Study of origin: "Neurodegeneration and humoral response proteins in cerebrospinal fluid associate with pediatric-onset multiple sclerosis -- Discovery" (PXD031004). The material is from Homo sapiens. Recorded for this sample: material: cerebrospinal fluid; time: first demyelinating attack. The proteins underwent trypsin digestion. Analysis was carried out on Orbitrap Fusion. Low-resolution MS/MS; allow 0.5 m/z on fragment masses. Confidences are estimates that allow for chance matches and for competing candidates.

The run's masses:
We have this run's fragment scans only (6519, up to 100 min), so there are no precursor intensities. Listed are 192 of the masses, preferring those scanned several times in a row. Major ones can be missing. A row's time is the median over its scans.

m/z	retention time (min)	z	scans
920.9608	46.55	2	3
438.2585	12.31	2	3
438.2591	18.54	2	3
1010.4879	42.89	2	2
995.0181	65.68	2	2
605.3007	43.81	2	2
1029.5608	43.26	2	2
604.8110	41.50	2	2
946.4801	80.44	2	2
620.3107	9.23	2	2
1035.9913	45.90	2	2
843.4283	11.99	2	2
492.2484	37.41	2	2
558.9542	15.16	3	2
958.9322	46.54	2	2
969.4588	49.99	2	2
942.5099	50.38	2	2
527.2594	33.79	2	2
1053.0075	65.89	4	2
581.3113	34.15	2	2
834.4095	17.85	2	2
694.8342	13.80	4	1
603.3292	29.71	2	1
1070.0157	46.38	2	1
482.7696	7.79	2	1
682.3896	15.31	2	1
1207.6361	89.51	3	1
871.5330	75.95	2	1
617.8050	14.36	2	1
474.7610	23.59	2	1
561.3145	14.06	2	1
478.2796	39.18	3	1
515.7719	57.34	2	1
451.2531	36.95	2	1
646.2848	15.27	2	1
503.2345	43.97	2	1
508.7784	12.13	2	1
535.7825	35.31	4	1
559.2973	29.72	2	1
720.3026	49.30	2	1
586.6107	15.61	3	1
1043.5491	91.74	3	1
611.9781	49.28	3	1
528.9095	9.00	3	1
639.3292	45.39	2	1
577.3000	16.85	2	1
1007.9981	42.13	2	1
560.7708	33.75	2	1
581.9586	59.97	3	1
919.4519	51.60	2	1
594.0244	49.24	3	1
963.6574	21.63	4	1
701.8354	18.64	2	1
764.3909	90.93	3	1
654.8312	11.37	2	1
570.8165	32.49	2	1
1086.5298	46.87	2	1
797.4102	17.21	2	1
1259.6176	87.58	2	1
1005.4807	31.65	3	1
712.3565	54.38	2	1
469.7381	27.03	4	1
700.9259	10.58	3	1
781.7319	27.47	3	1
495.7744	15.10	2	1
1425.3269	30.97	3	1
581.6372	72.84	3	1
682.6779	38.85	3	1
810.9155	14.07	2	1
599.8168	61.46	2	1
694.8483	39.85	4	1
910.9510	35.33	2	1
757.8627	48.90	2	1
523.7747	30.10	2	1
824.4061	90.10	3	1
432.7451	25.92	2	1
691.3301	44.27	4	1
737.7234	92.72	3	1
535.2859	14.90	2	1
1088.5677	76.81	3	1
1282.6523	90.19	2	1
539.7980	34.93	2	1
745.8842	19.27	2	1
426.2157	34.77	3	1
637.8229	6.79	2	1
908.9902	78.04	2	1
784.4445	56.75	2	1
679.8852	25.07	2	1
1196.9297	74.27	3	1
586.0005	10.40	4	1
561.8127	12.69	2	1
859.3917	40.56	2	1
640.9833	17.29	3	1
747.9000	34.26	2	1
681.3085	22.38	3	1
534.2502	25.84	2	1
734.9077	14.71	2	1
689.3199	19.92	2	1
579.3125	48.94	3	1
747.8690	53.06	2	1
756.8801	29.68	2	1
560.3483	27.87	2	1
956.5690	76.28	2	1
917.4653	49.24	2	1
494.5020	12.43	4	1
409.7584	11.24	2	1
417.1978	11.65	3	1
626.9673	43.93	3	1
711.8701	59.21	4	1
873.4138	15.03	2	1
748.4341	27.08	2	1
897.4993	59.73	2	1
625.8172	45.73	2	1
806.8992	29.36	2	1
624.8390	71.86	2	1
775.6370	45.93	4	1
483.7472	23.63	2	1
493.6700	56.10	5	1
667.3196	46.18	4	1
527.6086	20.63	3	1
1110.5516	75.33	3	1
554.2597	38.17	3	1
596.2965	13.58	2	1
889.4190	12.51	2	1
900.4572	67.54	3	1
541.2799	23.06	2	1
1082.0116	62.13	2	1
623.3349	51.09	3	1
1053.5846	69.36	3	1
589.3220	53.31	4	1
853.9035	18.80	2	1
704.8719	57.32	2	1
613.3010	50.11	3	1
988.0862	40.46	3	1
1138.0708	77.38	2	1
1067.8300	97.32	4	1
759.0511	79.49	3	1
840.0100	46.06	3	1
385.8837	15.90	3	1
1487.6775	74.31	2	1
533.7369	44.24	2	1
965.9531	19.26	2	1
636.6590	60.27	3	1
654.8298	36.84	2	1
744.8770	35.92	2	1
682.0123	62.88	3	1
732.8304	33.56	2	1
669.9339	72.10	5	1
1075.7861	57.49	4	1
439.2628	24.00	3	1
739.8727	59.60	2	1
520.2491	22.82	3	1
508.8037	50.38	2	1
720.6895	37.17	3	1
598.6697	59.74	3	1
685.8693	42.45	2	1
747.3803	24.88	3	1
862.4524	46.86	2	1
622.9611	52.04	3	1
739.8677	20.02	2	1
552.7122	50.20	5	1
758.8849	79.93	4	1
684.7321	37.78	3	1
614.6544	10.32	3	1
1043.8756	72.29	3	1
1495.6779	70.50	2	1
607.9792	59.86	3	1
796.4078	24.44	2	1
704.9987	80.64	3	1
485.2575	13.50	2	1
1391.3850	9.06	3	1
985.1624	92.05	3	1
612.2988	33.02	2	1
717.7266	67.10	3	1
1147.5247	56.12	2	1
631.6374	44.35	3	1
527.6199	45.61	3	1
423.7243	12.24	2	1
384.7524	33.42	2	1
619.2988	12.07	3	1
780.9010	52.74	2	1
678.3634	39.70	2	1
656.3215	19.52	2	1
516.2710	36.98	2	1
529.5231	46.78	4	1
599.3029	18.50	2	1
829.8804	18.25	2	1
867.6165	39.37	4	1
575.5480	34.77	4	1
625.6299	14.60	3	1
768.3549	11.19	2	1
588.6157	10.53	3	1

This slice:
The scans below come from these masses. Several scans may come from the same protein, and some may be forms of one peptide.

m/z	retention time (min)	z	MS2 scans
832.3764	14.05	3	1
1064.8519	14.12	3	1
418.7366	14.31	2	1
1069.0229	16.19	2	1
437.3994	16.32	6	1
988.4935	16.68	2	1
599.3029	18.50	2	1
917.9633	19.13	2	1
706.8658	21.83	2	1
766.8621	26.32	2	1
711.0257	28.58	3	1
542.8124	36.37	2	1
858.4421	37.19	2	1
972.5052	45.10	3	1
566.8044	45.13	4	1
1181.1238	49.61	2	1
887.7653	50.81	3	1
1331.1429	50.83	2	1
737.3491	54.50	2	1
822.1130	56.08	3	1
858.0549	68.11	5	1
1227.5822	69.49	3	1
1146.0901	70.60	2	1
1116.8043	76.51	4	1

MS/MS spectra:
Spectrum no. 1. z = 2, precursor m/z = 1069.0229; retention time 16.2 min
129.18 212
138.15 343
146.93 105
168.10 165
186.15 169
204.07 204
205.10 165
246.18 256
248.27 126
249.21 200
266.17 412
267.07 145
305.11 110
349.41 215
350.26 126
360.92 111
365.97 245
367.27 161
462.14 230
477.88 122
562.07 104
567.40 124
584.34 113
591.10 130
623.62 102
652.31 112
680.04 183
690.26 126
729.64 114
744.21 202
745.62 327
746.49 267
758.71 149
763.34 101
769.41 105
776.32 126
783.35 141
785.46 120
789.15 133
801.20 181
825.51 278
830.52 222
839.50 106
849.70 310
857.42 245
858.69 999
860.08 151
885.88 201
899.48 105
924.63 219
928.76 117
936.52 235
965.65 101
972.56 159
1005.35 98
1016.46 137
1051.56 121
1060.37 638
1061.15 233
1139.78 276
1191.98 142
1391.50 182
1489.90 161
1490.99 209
Peptide call: QHTVTTTTKGENFTETDVK
Conf.: 0.99
Protein: Major prion protein (PRNP, P04156)
Fragment annotation: 1060.37 precursor-H2O++, 266.17 b2, 1139.78 y10, 246.18 y2, 936.52 y17++ or y8-NH3, 462.14 y4, 129.18 y1-H2O, 885.88 y16++, 249.21 b2-NH3, 367.27 b3, 591.10 y5, 248.27 b2-H2O, 567.40 b5, 839.50 y7, 769.41 b7, 146.93 y1, 1005.35 y18++

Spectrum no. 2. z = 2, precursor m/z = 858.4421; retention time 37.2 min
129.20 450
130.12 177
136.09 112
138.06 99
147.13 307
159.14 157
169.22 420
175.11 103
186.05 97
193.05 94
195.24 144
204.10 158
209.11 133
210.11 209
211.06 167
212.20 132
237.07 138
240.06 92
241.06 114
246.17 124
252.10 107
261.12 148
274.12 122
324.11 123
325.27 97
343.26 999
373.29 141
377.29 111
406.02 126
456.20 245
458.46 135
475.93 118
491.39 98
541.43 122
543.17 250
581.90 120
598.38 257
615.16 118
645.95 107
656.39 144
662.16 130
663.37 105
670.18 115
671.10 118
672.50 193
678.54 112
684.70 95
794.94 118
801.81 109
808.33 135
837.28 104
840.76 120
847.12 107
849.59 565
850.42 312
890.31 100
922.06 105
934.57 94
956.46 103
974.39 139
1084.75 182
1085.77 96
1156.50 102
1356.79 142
Peptide call: QEDMKGHFSISIPVK
Conf.: 0.99
Protein: Alpha-2-macroglobulin (A2M, P01023)
Fragment annotation: 343.26 y3, 849.59 precursor-H2O++, 129.20 y1-H2O, 147.13 y1, 543.17 y5 or y10++, 456.20 y4, 672.50 y12++ or b6-NH3, 1084.75 y10, 656.39 y6, 373.29 b3, 808.33 b7-H2O, 246.17 y2, 615.16 b5-NH3, 241.06 b2-NH3, 956.46 b8-NH3, 1156.50 b10-NH3, 890.31 y8, 1085.77 y10 isotope, 240.06 b2-H2O

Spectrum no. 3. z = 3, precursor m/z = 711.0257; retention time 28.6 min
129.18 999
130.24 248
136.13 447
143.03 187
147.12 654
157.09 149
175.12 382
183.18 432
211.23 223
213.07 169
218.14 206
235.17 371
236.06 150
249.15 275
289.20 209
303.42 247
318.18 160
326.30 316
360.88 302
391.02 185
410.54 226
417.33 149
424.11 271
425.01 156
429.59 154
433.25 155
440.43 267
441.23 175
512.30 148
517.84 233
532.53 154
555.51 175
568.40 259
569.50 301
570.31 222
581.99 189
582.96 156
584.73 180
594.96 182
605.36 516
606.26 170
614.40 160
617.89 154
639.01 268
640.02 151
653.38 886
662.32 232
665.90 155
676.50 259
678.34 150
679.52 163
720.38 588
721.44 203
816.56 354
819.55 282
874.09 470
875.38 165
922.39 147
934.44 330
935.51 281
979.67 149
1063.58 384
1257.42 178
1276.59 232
Peptide call: SSPLDNKLNVEDVDSTKNR
Conf.: 0.99
Protein: Secretogranin-3 (SCG3, Q8WXD2)
Fragment annotation: 653.38 y17+++ or b18+++, 147.12 a2, 720.38 y6, 605.36 y5, 874.09 y15++, 1063.58 y9, 175.12 y1 or b2, 816.56 y14++, 934.44 y8, 360.88 y6++, 819.55 y7, 639.01 y11++, 303.42 y5++, 1276.59 y11, 410.54 y7++, 289.20 y2, 721.44 y6 isotope, 581.99 y10++, 606.26 y5 isotope, 614.40 b6, 532.53 y9++, 157.09 b2-H2O or y1-H2O, 417.33 y3

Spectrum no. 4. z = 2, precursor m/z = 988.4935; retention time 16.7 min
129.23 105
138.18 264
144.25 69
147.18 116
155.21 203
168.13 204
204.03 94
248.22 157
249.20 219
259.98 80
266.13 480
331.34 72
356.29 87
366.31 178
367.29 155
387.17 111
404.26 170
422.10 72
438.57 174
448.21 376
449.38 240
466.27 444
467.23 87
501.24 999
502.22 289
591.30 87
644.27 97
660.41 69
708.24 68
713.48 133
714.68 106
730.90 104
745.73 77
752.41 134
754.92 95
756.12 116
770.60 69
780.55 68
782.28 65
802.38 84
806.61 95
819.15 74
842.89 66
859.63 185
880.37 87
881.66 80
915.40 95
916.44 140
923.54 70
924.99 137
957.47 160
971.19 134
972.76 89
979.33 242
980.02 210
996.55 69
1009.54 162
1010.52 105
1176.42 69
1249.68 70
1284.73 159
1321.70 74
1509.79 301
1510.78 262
Peptide call: HQTVPQNTGGKNPDPWAK as its M+1 isotope
Conf.: 0.90
Protein: Serotransferrin (TF, P02787)
Fragment annotation: 501.24 y4, 266.13 b2, 466.27 b4, 448.21 b4-H2O, 1509.79 y14, 502.22 y4 isotope, 1510.78 y14 isotope, 979.33 precursor-H2O++, 249.20 b2-NH3, 404.26 y3, 1284.73 y12, 248.22 b2-H2O, 713.48 y6, 147.18 y1, 387.17 y3-NH3, 129.23 y1-H2O, 467.23 b4 isotope

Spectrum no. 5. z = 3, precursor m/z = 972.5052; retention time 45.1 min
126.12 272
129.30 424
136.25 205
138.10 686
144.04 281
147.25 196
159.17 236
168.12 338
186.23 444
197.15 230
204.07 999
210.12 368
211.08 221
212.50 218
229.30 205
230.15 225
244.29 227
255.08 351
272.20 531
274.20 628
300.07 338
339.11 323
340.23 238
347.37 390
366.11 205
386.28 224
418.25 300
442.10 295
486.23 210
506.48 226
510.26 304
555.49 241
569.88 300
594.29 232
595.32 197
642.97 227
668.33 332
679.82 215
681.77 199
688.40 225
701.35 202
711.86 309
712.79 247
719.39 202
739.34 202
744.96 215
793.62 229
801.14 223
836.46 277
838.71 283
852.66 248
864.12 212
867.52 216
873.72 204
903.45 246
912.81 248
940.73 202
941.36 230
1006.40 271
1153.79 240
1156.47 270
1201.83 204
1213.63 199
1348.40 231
Peptide call: WITKQQNAQGGFSSTQDTVVALHALSK
Conf.: 0.90
Protein: Alpha-2-macroglobulin (A2M, P01023)
Fragment annotation: 272.20 a2, 347.37 y3, 300.07 b2, 668.33 y6, 418.25 y4, 838.71 y8, 852.66 y16++, 555.49 y5, 1153.79 y11, 159.17 imm. W, 739.34 y7, 147.25 y1

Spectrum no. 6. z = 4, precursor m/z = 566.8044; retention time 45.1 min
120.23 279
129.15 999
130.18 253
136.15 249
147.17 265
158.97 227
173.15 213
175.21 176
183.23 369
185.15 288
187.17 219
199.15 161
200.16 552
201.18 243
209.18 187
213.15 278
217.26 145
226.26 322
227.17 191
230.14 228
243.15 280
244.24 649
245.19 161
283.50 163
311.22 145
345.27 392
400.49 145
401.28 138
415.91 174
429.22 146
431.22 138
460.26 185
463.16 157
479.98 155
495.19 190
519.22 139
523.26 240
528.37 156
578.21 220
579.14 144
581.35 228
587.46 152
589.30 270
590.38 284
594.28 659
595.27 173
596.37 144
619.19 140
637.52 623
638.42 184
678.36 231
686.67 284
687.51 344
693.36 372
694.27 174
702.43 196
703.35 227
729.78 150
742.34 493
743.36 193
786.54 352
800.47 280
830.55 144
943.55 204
Peptide call: NKYGMVAQVTQTLKLEDTPK
Conf.: 0.99
Protein: Apolipoprotein B-100 (APOB, P04114)
Fragment annotation: 129.15 y1-H2O, 594.28 b5, 244.24 y2, 637.52 y11++, 345.27 y3, 693.36 b6, 786.54 y14++, 226.26 y2-H2O, 243.15 b2, 589.30 y5, 147.17 y1, 136.15 imm. Y, 173.15 y3++, 943.55 y8, 702.43 y6, 460.26 y4, 415.91 y7++, 694.27 b6 isotope, 595.27 b5 isotope, 463.16 b4, 830.55 y7

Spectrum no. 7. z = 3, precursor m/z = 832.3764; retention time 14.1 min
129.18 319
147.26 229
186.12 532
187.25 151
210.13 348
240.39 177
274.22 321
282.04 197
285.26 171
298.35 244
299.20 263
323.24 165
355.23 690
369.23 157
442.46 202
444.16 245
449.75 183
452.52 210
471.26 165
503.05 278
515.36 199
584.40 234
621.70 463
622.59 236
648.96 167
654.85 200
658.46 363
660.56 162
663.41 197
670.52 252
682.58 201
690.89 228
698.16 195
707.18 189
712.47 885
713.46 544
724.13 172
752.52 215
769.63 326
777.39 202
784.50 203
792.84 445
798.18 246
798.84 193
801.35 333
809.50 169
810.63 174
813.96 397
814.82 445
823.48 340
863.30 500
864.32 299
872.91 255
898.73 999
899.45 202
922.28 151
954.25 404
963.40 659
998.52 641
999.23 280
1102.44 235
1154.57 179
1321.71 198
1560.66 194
Peptide call: GEAGGQAEAEGDAPGPRGEAGGQAEAR
Conf.: 0.90
Protein: Cell growth regulator with EF hand domain protein 1 (CGREF1, Q99674)
Fragment annotation: 898.73 y19++, 712.47 y15++, 963.40 y20++, 998.52 y21++, 863.30 y18++, 769.63 y16++, 798.18 y17++, 698.16 b16++

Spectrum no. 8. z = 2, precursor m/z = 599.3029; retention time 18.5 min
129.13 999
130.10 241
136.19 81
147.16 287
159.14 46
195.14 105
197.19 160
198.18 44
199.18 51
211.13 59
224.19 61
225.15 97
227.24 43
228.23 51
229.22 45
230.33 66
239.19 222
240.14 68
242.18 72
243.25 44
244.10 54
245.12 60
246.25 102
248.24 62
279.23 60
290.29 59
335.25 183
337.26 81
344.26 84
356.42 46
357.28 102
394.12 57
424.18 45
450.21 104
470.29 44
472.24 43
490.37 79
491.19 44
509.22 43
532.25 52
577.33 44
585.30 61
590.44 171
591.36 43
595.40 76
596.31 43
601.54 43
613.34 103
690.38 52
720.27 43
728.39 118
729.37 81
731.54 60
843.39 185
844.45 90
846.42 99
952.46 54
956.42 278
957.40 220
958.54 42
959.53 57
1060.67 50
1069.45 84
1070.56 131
Peptide call: KLIDDYDSTK
Conf.: 0.99
Protein: Secretogranin-3 (SCG3, Q8WXD2)
Fragment annotation: 129.13 y1-H2O, 147.16 y1, 956.42 y8, 843.39 y7, 335.25 y3, 590.44 precursor-H2O++, 728.39 y6, 450.21 y4, 613.34 y5, 846.42 b7-NH3, 225.15 b2-NH3, 844.45 y7 isotope, 1069.45 y9, 136.19 imm. Y, 337.26 b3-H2O, 595.40 y5-H2O, 242.18 b2, 248.24 y2, 585.30 b5, 224.19 b2-H2O, 470.29 b4

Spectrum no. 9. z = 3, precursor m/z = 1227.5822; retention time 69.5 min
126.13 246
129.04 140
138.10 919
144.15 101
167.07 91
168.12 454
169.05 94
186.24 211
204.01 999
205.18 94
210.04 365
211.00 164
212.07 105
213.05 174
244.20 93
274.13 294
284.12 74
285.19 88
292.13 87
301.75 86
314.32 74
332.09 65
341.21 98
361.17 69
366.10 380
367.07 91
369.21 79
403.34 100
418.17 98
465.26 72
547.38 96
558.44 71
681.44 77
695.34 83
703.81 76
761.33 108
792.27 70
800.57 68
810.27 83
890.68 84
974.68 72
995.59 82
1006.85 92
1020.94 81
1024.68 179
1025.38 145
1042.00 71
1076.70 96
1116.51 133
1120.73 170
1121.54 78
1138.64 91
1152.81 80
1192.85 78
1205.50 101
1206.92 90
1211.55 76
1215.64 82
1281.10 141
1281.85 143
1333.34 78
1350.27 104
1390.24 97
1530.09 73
Peptide call: GTVC[Carbamidomethyl]FYGHLDVQPADRGDGWLTDPYVLTEVDGK
Conf.: 0.90
Protein: Beta-Ala-His dipeptidase (CNDP1, Q96KN2)
Fragment annotation: 204.01 y2, 210.04 y4++ or b4++, 274.13 y5++, 1281.10 b23++, 129.04 y1-H2O, 1116.51 b20++, 761.33 y7, 418.17 y4 or b4, 1152.81 y21++

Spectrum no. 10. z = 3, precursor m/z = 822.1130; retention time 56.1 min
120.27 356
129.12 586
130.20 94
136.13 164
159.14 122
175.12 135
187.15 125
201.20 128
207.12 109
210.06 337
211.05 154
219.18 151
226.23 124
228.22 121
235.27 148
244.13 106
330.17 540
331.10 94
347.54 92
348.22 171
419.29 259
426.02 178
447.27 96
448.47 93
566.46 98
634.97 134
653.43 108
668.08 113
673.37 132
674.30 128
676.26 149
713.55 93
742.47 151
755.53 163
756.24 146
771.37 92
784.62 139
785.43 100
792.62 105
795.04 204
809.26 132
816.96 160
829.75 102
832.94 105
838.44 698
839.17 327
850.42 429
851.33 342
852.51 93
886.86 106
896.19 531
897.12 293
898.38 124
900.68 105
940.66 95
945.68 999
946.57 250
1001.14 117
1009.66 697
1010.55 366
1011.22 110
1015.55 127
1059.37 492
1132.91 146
Peptide call: LSFVKVDSHFRQGIPFFGQVR
Conf.: 0.90
Protein: Alpha-2-macroglobulin (A2M, P01023)
Fragment annotation: 945.68 y16++, 838.44 y14++, 1009.66 y17++, 330.17 b3-H2O, 896.19 y15++, 1059.37 y18++, 850.42 y7, 120.27 imm. F, 419.29 a4, 795.04 y13++, 426.02 y7++, 348.22 b3, 755.53 y19+++, 742.47 b13-H2O++, 1132.91 y19++, 784.62 y20+++, 175.12 y1, 201.20 b2, 447.27 b4, 771.37 b7-H2O

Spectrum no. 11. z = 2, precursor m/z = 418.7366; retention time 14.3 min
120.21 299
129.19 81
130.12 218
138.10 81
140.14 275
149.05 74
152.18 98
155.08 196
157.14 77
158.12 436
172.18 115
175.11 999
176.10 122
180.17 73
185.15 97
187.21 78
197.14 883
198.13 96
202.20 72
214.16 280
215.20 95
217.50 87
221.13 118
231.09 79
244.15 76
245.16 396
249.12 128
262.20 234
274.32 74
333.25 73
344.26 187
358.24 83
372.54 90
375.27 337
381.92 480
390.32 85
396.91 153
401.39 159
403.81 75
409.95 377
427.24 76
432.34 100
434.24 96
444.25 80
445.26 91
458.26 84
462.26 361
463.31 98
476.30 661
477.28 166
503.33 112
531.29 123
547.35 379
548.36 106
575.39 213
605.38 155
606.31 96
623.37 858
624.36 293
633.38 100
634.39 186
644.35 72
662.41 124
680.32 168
Peptide call: unidentified

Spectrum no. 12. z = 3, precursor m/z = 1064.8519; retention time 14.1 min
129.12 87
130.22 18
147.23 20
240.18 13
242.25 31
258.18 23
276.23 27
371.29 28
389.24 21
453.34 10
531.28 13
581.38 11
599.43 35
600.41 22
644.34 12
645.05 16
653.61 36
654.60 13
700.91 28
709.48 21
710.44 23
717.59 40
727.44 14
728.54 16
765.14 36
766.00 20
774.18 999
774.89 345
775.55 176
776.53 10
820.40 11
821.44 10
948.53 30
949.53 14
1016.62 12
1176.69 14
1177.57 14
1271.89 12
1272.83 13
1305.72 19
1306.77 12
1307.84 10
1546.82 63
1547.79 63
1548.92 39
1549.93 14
Peptide call: QNLC[Carbamidomethyl]VNEDVKSLGSVQLINDRC[Carbamidomethyl]VDMQR as its M+2 isotope
Conf.: 0.40
Alternatives: QN[Deamidated]LC[Carbamidomethyl]VNEDVKSLGSVQLINDRC[Carbamidomethyl]VDMQR as its M+1 isotope - 0.05
Either deamidation, or the instrument picked a heavier isotope.
Protein: ATP-dependent DNA helicase DDX11 (DDX11, Q96FC9), if the peptide is right
Fragment annotation under the best match: 774.18 y12++, 700.91 b12++, 710.44 y11++

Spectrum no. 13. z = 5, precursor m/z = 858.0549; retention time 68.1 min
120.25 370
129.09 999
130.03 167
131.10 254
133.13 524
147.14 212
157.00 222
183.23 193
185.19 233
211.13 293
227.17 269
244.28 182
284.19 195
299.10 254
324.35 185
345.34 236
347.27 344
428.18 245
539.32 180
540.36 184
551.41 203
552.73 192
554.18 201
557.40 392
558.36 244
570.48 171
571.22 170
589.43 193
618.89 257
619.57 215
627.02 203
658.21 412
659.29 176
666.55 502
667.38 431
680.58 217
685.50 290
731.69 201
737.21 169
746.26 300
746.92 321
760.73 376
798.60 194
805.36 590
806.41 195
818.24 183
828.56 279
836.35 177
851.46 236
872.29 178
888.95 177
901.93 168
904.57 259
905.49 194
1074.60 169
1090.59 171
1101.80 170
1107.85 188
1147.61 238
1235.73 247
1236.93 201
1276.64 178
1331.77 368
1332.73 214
Peptide call: KDTVIKPLLVEPEGLEKETTFNSLLC[Carbamidomethyl]PSGGEVSEELSLK
Conf.: 0.99
Protein: Alpha-2-macroglobulin (A2M, P01023)
Fragment annotation: 129.09 y1-H2O, 805.36 y7, 666.55 y13++, 557.40 b5, 760.73 b14++, 120.25 imm. F, 1331.77 y13, 347.27 y3, 685.50 b6, 227.17 b2-NH3, 904.57 y8, 618.89 b11++, 1147.61 y11, 345.34 b3, 1332.73 y13 isotope, 147.14 y1, 806.41 y7 isotope, 589.43 y5, 1107.85 b10, 540.36 b5-NH3, 244.28 b2, 539.32 b5-H2O, 1090.59 y10

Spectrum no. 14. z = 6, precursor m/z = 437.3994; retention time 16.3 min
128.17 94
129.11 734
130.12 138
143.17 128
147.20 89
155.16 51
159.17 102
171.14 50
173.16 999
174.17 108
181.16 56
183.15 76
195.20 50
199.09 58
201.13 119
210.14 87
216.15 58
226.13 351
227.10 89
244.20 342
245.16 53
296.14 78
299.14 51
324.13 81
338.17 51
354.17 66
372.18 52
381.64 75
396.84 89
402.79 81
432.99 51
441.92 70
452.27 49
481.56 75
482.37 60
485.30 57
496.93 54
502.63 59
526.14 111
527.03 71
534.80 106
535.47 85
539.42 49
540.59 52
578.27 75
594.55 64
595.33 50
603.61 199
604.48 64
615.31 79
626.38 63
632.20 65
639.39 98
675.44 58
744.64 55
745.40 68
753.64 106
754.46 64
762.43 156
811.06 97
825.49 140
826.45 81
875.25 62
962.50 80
Peptide call: SLNEEAVKKDNSVHWERPQKPK
Conf.: 0.99
Protein: Alpha-2-macroglobulin (A2M, P01023)
Fragment annotation: 173.16 a2, 129.11 y1-H2O, 226.13 y2-H2O, 244.20 y2, 603.61 y9++, 825.49 b21+++, 201.13 b2, 534.80 y8++, 753.64 y6 or y12++, 159.17 imm. W, 811.06 y13++, 147.20 y1, 183.15 b2-H2O, 875.25 y14++

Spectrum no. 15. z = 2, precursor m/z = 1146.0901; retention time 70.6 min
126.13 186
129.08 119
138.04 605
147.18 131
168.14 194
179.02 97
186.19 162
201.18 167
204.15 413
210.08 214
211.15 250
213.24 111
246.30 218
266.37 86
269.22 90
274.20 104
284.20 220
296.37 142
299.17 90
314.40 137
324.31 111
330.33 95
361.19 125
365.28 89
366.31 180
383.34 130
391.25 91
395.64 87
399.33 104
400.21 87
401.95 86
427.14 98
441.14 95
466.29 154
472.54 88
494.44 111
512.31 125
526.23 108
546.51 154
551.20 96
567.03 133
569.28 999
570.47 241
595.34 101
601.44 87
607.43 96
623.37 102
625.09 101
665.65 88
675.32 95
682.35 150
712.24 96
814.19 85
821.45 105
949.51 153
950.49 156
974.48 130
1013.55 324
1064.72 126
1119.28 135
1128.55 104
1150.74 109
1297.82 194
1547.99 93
Peptide call: LSLESLTSYFSIESSTKGDVK
Conf.: 0.99
Protein: Apolipoprotein B-100 (APOB, P04114)
Fragment annotation: 246.30 y2, 1297.82 y12, 201.18 b2, 950.49 y9, 546.51 y5, 296.37 b3-H2O, 314.40 b3, 147.18 y1, 512.31 b5-H2O, 361.19 y3, 1150.74 y11, 821.45 y8, 1547.99 y14

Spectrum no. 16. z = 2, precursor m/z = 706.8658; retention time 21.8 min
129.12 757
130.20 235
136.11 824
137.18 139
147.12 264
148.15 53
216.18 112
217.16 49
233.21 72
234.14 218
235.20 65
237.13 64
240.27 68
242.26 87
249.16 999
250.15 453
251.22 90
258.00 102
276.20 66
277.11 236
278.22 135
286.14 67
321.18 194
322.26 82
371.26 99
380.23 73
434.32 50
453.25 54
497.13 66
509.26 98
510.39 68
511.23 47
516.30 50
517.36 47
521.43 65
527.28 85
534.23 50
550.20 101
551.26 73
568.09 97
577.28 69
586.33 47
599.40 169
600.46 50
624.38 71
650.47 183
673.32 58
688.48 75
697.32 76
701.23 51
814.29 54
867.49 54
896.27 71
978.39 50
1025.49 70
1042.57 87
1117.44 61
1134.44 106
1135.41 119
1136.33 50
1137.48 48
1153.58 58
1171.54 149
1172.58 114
Peptide call: VRDVEKSFMSSK
Conf.: 0.99
Protein: Dynamin-3 (DNM3, Q9UQ16)
Fragment annotation: 129.12 y1-H2O, 147.12 y1, 234.14 y2, 321.18 y3, 599.40 y5 or b5, 216.18 y2-H2O, 371.26 b3, 1042.57 y9, 1025.49 y9-NH3, 453.25 b4-NH3, 434.32 y4-H2O

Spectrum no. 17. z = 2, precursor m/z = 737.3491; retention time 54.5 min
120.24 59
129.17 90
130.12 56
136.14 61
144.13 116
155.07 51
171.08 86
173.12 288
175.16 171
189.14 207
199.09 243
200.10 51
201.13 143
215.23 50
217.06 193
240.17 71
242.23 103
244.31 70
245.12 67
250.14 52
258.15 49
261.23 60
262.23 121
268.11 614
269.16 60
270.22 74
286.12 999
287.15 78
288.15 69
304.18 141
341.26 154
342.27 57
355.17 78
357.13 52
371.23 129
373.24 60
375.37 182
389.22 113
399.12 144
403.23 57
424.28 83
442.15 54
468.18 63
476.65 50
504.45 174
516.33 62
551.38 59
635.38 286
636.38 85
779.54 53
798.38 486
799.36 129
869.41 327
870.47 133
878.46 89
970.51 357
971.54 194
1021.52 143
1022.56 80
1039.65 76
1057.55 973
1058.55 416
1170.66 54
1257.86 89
Peptide call: DTSISTAYMELSR
Conf.: 0.99
Protein: Immunoglobulin heavy variable 1-2 (IGHV1-2, P23083)
Fragment annotation: 286.12 b3-H2O, 1057.55 y9, 798.38 y6, 1058.55 y9 isotope, 970.51 y8, 869.41 y7, 635.38 y5, 199.09 b2-H2O, 189.14 a2, 971.54 y8 isotope, 217.06 b2, 375.37 y3, 504.45 y4 or b5, 175.16 y1, 304.18 b3, 870.47 y7 isotope, 799.36 y6 isotope, 262.23 y2, 389.22 a4, 1257.86 y11, 636.38 y5 isotope, 1039.65 y9-H2O, 136.14 imm. Y, 1170.66 y10

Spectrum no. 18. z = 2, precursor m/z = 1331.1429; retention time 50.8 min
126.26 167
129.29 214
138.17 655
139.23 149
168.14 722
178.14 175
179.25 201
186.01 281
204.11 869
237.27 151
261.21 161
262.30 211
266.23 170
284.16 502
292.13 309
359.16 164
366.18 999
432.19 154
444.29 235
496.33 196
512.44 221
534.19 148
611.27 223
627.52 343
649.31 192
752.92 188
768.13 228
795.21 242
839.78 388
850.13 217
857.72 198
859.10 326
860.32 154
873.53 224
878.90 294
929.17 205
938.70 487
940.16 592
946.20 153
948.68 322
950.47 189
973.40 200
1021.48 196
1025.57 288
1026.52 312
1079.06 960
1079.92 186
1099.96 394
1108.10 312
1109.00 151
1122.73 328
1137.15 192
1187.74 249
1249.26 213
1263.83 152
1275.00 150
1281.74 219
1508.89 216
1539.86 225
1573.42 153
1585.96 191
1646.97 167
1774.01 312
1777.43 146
Peptide call: FQDDPDGLHQLDGTPLTAEDIVHK
Conf.: 0.90
Protein: Secretogranin-3 (SCG3, Q8WXD2)
Fragment annotation: 284.16 y2, 1122.73 y10, 1774.01 y16, 1025.57 y9 or b9, 1539.86 b14, 611.27 y5, 1508.89 y14, 129.29 y1-H2O, 496.33 y4, 266.23 y2-H2O, 1263.83 y12-NH3

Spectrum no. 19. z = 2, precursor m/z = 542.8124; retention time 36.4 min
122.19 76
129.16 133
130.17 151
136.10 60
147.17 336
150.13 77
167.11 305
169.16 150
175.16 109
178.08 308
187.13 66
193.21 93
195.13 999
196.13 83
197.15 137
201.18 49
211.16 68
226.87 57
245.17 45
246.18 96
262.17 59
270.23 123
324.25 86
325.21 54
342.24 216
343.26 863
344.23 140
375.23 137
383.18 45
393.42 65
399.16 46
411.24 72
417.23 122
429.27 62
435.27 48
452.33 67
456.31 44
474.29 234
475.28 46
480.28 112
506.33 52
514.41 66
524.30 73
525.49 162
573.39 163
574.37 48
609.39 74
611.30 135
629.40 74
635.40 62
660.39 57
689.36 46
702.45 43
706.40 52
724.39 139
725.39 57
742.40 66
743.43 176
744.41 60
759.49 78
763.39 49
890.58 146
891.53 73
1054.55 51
Compared with scan 2, the neutral mass is about 631.26 Da lighter. The peaks in common include that scan's y1, y2, y3, y4 and y8.
Peptide call: GHFSISIPVK
Conf.: 0.99
Protein: Alpha-2-macroglobulin (A2M, P01023)
Fragment annotation: 195.13 b2, 343.26 y3, 147.17 y1, 167.11 a2, 342.24 b3, 743.43 y7, 130.17 y1-NH3, 890.58 y8, 724.39 b7-H2O, 611.30 b6-H2O, 129.16 y1-H2O, 246.18 y2, 324.25 b3-H2O, 629.40 b6, 524.30 b5-H2O, 891.53 y8 isotope, 411.24 b4-H2O, 742.40 b7, 429.27 b4, 744.41 y7 isotope, 456.31 y4

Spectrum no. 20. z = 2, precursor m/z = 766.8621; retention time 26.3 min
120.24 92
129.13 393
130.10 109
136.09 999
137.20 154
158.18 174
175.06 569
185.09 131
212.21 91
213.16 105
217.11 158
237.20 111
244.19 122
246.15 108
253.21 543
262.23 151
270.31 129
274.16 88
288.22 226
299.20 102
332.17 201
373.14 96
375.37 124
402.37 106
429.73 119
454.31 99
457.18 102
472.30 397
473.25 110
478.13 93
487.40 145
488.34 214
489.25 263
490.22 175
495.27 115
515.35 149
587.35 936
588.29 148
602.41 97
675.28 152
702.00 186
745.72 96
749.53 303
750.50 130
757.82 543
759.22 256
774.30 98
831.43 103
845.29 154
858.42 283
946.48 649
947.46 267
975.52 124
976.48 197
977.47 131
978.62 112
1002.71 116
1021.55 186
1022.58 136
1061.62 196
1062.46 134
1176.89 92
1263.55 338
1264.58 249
Peptide call: LRSDDTAVYYCAR
Conf.: 0.99
Protein: Immunoglobulin heavy variable 1-2 (IGHV1-2, P23083) (or a close relative)
Fragment annotation: 136.09 imm. Y, 587.35 b5, 946.48 y8, 175.06 y1, 253.21 b2-NH3, 757.82 precursor-H2O++, 472.30 b4, 1263.55 y11, 858.42 b8, 947.46 y8 isotope, 1264.58 y11 isotope, 332.17 y3-NH3, 1061.62 y9, 1021.55 b9, 845.29 y7, 675.28 y5, 588.29 b5 isotope, 1022.58 b9 isotope, 1062.46 y9 isotope, 270.31 b2, 495.27 y4-NH3, 473.25 b4 isotope, 246.15 y2, 454.31 b4-H2O, 774.30 y6

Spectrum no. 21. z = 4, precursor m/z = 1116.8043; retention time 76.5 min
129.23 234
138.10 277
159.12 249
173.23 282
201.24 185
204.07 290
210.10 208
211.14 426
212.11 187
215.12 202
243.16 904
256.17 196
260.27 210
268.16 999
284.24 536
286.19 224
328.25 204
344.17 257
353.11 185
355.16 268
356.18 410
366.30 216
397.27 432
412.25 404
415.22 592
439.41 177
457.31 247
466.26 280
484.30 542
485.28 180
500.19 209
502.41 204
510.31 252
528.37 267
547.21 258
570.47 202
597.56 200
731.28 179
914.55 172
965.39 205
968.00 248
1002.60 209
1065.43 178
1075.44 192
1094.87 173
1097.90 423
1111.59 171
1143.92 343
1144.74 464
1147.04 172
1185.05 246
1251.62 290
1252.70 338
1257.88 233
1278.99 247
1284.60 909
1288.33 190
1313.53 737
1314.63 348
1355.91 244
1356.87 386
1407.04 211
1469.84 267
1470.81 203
Peptide call: unknown

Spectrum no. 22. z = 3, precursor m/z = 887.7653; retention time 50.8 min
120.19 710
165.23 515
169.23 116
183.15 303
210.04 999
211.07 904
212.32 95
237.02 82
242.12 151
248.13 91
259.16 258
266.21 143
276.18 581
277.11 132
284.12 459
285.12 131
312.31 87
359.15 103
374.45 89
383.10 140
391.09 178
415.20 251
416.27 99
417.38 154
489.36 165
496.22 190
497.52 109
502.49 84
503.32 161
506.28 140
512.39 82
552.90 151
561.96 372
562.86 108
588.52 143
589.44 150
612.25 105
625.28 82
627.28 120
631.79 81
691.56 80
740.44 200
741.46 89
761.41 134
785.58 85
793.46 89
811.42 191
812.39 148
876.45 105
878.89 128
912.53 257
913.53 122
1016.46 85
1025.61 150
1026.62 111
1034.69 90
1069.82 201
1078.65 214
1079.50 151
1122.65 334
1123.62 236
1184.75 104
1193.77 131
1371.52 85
The same neutral mass as scan 18, at another charge and at about the same time. Shared peaks include scan 18's y2, y4 and y10.
Peptide call: FQDDPDGLHQLDGTPLTAEDIVHK
Conf.: 0.99
Protein: Secretogranin-3 (SCG3, Q8WXD2)
Fragment annotation: 120.19 imm. F, 276.18 b2, 284.12 y2, 561.96 y10++, 1122.65 y10, 259.16 b2-NH3, 912.53 y8, 1123.62 y10 isotope, 1078.65 y20++, 740.44 y6, 811.42 y7, 496.22 y4, 391.09 b3, 1025.61 y9, 266.21 y2-H2O, 383.10 y3, 506.28 b4, 761.41 b14-H2O++, 1193.77 y22++, 913.53 y8 isotope, 1026.62 y9 isotope, 1184.75 y22-H2O++, 248.13 a2, 741.46 y6 isotope, 793.46 y7-H2O, 691.56 b12++

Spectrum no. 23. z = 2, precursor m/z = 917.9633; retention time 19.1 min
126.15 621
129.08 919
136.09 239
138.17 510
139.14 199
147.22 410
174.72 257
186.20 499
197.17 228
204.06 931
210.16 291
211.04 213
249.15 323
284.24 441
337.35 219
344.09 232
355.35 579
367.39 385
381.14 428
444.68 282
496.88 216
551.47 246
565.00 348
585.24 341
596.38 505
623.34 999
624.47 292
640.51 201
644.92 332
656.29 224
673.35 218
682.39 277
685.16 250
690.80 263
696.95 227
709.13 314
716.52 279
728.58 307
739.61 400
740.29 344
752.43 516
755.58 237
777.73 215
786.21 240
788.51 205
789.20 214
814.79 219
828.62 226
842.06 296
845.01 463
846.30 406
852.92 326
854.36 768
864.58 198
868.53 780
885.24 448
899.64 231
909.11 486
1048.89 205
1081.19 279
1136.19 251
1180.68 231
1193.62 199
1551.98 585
Against scan 8, the neutral mass is about 637.32 Da heavier. The peaks in common include that scan's b5 and y1. Moved by the same mass: that scan's y2 to 885.24 (y8 here).
Peptide call: KLIDDYDSTKSGLDHK
Conf.: 0.90
Protein: Secretogranin-3 (SCG3, Q8WXD2)
Fragment annotation: 129.08 y1-H2O, 854.36 y15++, 1551.98 b14, 355.35 b3, 909.11 precursor-H2O++, 845.01 b15++ or y15-H2O++, 885.24 y8, 284.24 y2, 147.22 y1, 585.24 b5, 551.47 y5-H2O, 136.09 imm. Y, 656.29 y6, 337.35 b3-H2O, 788.51 y14-H2O++

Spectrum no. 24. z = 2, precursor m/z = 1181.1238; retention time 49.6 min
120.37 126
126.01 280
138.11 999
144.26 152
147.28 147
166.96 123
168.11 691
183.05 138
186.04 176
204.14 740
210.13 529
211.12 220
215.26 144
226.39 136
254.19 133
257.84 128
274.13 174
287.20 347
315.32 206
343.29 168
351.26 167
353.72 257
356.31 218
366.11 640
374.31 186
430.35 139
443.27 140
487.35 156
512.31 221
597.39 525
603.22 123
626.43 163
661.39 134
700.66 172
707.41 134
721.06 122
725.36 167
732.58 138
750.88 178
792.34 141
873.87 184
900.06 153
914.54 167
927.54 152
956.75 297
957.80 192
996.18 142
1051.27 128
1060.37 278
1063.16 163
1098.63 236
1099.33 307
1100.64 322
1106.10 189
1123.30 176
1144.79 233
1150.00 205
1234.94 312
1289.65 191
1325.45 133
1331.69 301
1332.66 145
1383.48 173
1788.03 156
Peptide call: ASQSISSWLAWYQQKPGKAPK
Conf.: 0.99
Protein: Immunoglobulin kappa variable 1-5 (IGKV1-5, P01602)
Fragment annotation: 597.39 y6, 287.20 b3, 1099.33 b20-H2O++, 1144.79 y10, 356.31 b4-H2O, 315.32 y3, 374.31 b4, 725.36 y7, 1788.03 y15, 487.35 b5, 147.28 y1, 443.27 y4, 661.39 b7, 707.41 y7-H2O

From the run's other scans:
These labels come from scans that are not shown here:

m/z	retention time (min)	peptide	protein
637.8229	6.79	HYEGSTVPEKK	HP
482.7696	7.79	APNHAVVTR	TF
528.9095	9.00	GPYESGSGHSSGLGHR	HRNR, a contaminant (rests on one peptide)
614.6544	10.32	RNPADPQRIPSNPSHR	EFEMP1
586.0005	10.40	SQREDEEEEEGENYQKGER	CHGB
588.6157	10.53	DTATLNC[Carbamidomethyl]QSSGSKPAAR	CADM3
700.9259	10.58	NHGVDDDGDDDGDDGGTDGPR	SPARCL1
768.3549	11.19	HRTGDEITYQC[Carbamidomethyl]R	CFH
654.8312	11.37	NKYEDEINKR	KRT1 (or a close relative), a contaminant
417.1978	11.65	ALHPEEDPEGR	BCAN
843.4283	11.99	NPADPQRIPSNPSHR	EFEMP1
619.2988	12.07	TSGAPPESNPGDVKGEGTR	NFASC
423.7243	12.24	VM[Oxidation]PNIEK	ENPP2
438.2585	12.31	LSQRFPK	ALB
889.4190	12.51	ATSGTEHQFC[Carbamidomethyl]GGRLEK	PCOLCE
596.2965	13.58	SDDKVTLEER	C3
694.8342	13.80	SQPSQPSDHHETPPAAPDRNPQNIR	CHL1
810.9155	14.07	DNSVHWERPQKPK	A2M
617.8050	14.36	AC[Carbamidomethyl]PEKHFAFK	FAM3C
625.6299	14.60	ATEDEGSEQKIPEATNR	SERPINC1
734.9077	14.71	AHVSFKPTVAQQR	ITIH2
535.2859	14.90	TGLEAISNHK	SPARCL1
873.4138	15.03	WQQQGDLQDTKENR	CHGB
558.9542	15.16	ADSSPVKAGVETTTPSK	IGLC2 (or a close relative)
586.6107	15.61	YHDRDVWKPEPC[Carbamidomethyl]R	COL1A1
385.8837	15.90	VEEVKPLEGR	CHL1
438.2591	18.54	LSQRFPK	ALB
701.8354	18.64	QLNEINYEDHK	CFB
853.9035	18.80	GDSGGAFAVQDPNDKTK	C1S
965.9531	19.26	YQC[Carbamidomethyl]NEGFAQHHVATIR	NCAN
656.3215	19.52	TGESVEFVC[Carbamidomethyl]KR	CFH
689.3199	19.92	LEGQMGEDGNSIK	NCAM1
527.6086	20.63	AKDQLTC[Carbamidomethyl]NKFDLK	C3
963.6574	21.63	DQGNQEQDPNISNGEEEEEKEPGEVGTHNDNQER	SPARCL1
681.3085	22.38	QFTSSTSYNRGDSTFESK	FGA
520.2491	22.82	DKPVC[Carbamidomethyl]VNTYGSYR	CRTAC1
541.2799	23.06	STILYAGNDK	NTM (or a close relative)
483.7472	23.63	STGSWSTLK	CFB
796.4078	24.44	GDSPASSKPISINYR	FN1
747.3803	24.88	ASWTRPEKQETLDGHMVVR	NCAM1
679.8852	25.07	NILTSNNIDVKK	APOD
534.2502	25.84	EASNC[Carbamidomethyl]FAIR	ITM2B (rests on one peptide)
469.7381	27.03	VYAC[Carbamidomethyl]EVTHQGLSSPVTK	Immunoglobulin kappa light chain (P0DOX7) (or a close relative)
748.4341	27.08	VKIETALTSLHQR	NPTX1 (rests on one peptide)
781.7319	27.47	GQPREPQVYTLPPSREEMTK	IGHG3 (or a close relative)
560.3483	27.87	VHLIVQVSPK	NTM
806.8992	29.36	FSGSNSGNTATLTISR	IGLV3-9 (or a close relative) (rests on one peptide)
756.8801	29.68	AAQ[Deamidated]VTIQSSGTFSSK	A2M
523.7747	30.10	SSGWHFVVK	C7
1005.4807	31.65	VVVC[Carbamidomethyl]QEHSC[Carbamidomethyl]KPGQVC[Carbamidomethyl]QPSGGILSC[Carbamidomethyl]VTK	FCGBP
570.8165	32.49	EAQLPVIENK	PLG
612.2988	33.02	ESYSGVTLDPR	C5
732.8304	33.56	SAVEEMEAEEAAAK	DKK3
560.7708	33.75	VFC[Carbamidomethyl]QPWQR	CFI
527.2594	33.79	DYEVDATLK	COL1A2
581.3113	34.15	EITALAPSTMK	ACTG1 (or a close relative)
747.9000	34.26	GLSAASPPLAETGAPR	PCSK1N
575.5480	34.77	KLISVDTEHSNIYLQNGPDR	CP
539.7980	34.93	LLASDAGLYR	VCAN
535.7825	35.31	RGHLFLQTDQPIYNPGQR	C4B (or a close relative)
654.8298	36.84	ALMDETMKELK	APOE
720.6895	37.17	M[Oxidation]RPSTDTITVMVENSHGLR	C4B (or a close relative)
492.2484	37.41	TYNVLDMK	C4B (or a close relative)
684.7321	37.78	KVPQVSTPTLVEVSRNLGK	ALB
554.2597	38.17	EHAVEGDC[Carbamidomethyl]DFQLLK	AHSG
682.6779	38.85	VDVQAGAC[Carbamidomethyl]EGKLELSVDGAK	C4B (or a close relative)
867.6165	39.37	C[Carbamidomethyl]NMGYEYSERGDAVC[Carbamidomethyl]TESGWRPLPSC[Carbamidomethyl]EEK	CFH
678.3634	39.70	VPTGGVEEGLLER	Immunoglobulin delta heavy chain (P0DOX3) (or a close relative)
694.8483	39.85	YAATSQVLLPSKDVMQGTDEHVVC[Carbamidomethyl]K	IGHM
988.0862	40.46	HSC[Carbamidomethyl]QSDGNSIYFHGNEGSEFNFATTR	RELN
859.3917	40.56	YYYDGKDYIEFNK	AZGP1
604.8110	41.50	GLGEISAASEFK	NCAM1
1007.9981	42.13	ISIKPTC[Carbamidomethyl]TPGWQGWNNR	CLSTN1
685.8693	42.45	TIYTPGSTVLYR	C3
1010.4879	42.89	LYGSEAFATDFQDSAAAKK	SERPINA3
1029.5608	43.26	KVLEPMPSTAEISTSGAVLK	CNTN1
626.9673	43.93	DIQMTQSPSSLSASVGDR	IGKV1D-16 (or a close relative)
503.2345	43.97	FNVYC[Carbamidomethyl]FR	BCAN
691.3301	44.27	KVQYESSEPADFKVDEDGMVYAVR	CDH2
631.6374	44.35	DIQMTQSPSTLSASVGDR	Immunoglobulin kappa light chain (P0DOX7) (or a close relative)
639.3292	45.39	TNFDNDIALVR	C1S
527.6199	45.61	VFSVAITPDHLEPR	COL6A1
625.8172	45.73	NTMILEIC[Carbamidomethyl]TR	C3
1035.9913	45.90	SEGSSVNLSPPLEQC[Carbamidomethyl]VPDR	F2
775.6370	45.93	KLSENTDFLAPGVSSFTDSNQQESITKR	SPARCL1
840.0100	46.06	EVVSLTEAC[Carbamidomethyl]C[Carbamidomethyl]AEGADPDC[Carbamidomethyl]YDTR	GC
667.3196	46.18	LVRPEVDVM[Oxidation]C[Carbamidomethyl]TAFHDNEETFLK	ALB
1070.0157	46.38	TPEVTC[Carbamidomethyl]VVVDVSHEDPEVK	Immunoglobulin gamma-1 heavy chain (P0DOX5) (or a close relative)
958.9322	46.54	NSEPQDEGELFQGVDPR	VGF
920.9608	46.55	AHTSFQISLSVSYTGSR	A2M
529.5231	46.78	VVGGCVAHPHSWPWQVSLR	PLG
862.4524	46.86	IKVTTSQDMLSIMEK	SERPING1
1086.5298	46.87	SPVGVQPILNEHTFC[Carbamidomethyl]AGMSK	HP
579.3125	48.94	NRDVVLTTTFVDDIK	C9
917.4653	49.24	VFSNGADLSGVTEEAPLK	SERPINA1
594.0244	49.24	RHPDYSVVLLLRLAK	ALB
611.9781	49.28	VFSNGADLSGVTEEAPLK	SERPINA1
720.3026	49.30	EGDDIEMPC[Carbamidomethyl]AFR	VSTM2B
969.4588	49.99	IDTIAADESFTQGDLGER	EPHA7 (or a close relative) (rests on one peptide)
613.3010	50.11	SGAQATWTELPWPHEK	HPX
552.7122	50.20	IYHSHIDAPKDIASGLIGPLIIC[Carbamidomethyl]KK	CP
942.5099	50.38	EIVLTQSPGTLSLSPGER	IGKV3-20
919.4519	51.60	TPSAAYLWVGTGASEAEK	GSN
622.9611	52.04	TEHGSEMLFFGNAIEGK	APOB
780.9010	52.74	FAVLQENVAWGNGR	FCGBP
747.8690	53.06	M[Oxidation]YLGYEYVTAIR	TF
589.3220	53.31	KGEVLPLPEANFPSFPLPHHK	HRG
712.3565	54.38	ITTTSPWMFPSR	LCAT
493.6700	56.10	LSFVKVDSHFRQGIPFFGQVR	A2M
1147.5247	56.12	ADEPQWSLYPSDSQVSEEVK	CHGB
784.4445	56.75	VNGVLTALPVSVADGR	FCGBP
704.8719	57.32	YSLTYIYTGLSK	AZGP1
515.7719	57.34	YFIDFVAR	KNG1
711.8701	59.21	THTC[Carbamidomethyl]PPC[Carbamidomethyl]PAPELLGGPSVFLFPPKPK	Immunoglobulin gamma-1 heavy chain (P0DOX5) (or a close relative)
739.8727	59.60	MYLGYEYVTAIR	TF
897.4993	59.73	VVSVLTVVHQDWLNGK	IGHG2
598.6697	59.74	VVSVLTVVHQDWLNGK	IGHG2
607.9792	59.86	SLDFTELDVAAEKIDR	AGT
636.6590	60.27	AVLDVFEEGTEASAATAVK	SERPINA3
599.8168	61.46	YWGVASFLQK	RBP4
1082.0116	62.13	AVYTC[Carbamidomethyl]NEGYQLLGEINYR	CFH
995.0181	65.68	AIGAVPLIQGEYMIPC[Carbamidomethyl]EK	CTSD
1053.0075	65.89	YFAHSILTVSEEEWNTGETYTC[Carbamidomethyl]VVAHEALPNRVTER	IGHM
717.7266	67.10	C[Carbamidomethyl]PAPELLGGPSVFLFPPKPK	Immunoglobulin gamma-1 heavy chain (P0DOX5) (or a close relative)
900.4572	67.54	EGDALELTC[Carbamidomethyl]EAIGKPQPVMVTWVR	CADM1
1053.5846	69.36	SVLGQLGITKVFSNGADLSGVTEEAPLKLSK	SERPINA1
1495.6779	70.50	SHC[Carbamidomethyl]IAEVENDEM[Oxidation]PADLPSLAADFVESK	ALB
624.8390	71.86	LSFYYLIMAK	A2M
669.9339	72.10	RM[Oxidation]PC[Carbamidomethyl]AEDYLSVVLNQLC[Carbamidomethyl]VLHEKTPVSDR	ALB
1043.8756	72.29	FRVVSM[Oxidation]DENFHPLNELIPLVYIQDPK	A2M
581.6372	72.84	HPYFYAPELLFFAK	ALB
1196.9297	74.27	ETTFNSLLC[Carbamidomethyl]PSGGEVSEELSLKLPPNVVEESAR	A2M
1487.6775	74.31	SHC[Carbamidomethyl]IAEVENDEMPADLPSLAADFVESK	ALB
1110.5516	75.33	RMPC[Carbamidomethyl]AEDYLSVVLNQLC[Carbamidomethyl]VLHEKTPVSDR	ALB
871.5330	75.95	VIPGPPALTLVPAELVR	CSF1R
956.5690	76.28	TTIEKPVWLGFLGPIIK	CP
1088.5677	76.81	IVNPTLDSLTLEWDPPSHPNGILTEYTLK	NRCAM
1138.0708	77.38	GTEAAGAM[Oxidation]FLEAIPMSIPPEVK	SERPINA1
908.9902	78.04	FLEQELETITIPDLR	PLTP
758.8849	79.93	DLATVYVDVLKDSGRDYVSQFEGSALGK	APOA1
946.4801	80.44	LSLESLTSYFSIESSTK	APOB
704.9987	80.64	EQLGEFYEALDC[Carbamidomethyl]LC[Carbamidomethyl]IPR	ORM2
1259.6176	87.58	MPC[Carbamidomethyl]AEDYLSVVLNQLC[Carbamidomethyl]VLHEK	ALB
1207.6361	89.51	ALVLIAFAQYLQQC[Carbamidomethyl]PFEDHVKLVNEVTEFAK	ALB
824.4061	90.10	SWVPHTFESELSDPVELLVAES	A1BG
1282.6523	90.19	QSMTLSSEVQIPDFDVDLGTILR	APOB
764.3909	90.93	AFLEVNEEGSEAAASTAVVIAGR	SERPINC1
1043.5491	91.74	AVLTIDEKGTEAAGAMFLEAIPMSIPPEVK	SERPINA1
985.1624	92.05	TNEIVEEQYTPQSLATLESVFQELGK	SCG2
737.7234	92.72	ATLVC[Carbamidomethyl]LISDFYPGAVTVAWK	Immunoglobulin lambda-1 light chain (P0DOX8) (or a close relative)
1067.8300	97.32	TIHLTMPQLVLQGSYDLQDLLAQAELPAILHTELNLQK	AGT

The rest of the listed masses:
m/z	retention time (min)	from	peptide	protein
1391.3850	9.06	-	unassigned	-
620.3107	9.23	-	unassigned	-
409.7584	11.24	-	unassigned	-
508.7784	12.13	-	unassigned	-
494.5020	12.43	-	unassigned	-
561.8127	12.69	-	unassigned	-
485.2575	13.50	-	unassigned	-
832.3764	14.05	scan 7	GEAGGQAEAEGDAPGPRGEAGGQAEAR	CGREF1
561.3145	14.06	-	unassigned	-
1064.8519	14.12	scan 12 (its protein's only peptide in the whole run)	QNLC[Carbamidomethyl]VNEDVKSLGSVQLINDRC[Carbamidomethyl]VDMQR as its M+2 isotope (only a guess)	DDX11, if the peptide is right (rests on one peptide)
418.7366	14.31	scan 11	unassigned	-
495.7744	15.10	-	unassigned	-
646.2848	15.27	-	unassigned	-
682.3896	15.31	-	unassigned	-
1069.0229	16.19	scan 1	QHTVTTTTKGENFTETDVK	PRNP
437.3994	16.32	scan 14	SLNEEAVKKDNSVHWERPQKPK	A2M
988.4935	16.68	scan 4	HQTVPQNTGGKNPDPWAK as its M+1 isotope	TF
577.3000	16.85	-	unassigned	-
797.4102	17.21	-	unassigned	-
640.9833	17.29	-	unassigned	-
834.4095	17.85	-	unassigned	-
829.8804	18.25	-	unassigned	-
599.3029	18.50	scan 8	KLIDDYDSTK	SCG3
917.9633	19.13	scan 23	KLIDDYDSTKSGLDHK	SCG3
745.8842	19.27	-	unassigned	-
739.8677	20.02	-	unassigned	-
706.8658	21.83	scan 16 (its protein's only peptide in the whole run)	VRDVEKSFMSSK	DNM3 (rests on one peptide)
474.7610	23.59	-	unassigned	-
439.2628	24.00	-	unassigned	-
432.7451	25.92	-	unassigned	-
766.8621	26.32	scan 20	LRSDDTAVYYCAR	IGHV1-2 (or a close relative)
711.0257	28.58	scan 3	SSPLDNKLNVEDVDSTKNR	SCG3
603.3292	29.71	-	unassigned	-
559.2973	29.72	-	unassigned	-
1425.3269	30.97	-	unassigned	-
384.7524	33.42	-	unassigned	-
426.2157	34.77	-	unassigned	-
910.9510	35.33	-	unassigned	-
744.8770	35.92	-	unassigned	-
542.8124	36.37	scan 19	GHFSISIPVK	A2M
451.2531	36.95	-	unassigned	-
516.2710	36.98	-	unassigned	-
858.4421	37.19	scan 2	QEDMKGHFSISIPVK	A2M
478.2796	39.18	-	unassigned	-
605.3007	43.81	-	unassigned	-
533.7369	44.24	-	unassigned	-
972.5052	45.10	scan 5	WITKQQNAQGGFSSTQDTVVALHALSK	A2M
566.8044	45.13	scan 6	NKYGMVAQVTQTLKLEDTPK	APOB
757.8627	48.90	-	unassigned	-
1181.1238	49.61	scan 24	ASQSISSWLAWYQQKPGKAPK	IGKV1-5
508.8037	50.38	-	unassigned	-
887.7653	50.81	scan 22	FQDDPDGLHQLDGTPLTAEDIVHK	SCG3
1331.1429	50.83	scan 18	FQDDPDGLHQLDGTPLTAEDIVHK	SCG3
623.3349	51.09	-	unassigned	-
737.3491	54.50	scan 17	DTSISTAYMELSR	IGHV1-2
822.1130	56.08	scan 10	LSFVKVDSHFRQGIPFFGQVR	A2M
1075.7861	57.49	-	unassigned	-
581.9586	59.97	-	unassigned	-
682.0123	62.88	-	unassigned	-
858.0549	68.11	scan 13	KDTVIKPLLVEPEGLEKETTFNSLLC[Carbamidomethyl]PSGGEVSEELSLK	A2M
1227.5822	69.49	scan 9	GTVC[Carbamidomethyl]FYGHLDVQPADRGDGWLTDPYVLTEVDGK	CNDP1
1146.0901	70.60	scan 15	LSLESLTSYFSIESSTKGDVK	APOB
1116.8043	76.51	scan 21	unassigned	-
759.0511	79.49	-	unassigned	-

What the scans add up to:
- Scans 2, 5, 10, 13, 14 and 19: 6 peptides of Alpha-2-macroglobulin (A2M, P01023). These scans cover residues 350-370, 517-531, 896-934, 1169-1190 and 1237-1263 of its 1474 residues.
- Scans 3, 8, 18, 22 and 23: 4 peptides of Secretogranin-3 (SCG3, Q8WXD2). These scans cover residues 96-154 of its 468 residues.
- Scans 6 and 15: 2 peptides of Apolipoprotein B-100 (APOB, P04114). These scans cover residues 274-293 and 3481-3501 of its 4563 residues.
- Scans 17 and 20: 2 peptides of Immunoglobulin heavy variable 1-2 (IGHV1-2, P23083). These scans cover residues 92-117 of its 117 residues. 1 of the peptides could also come from a close relative.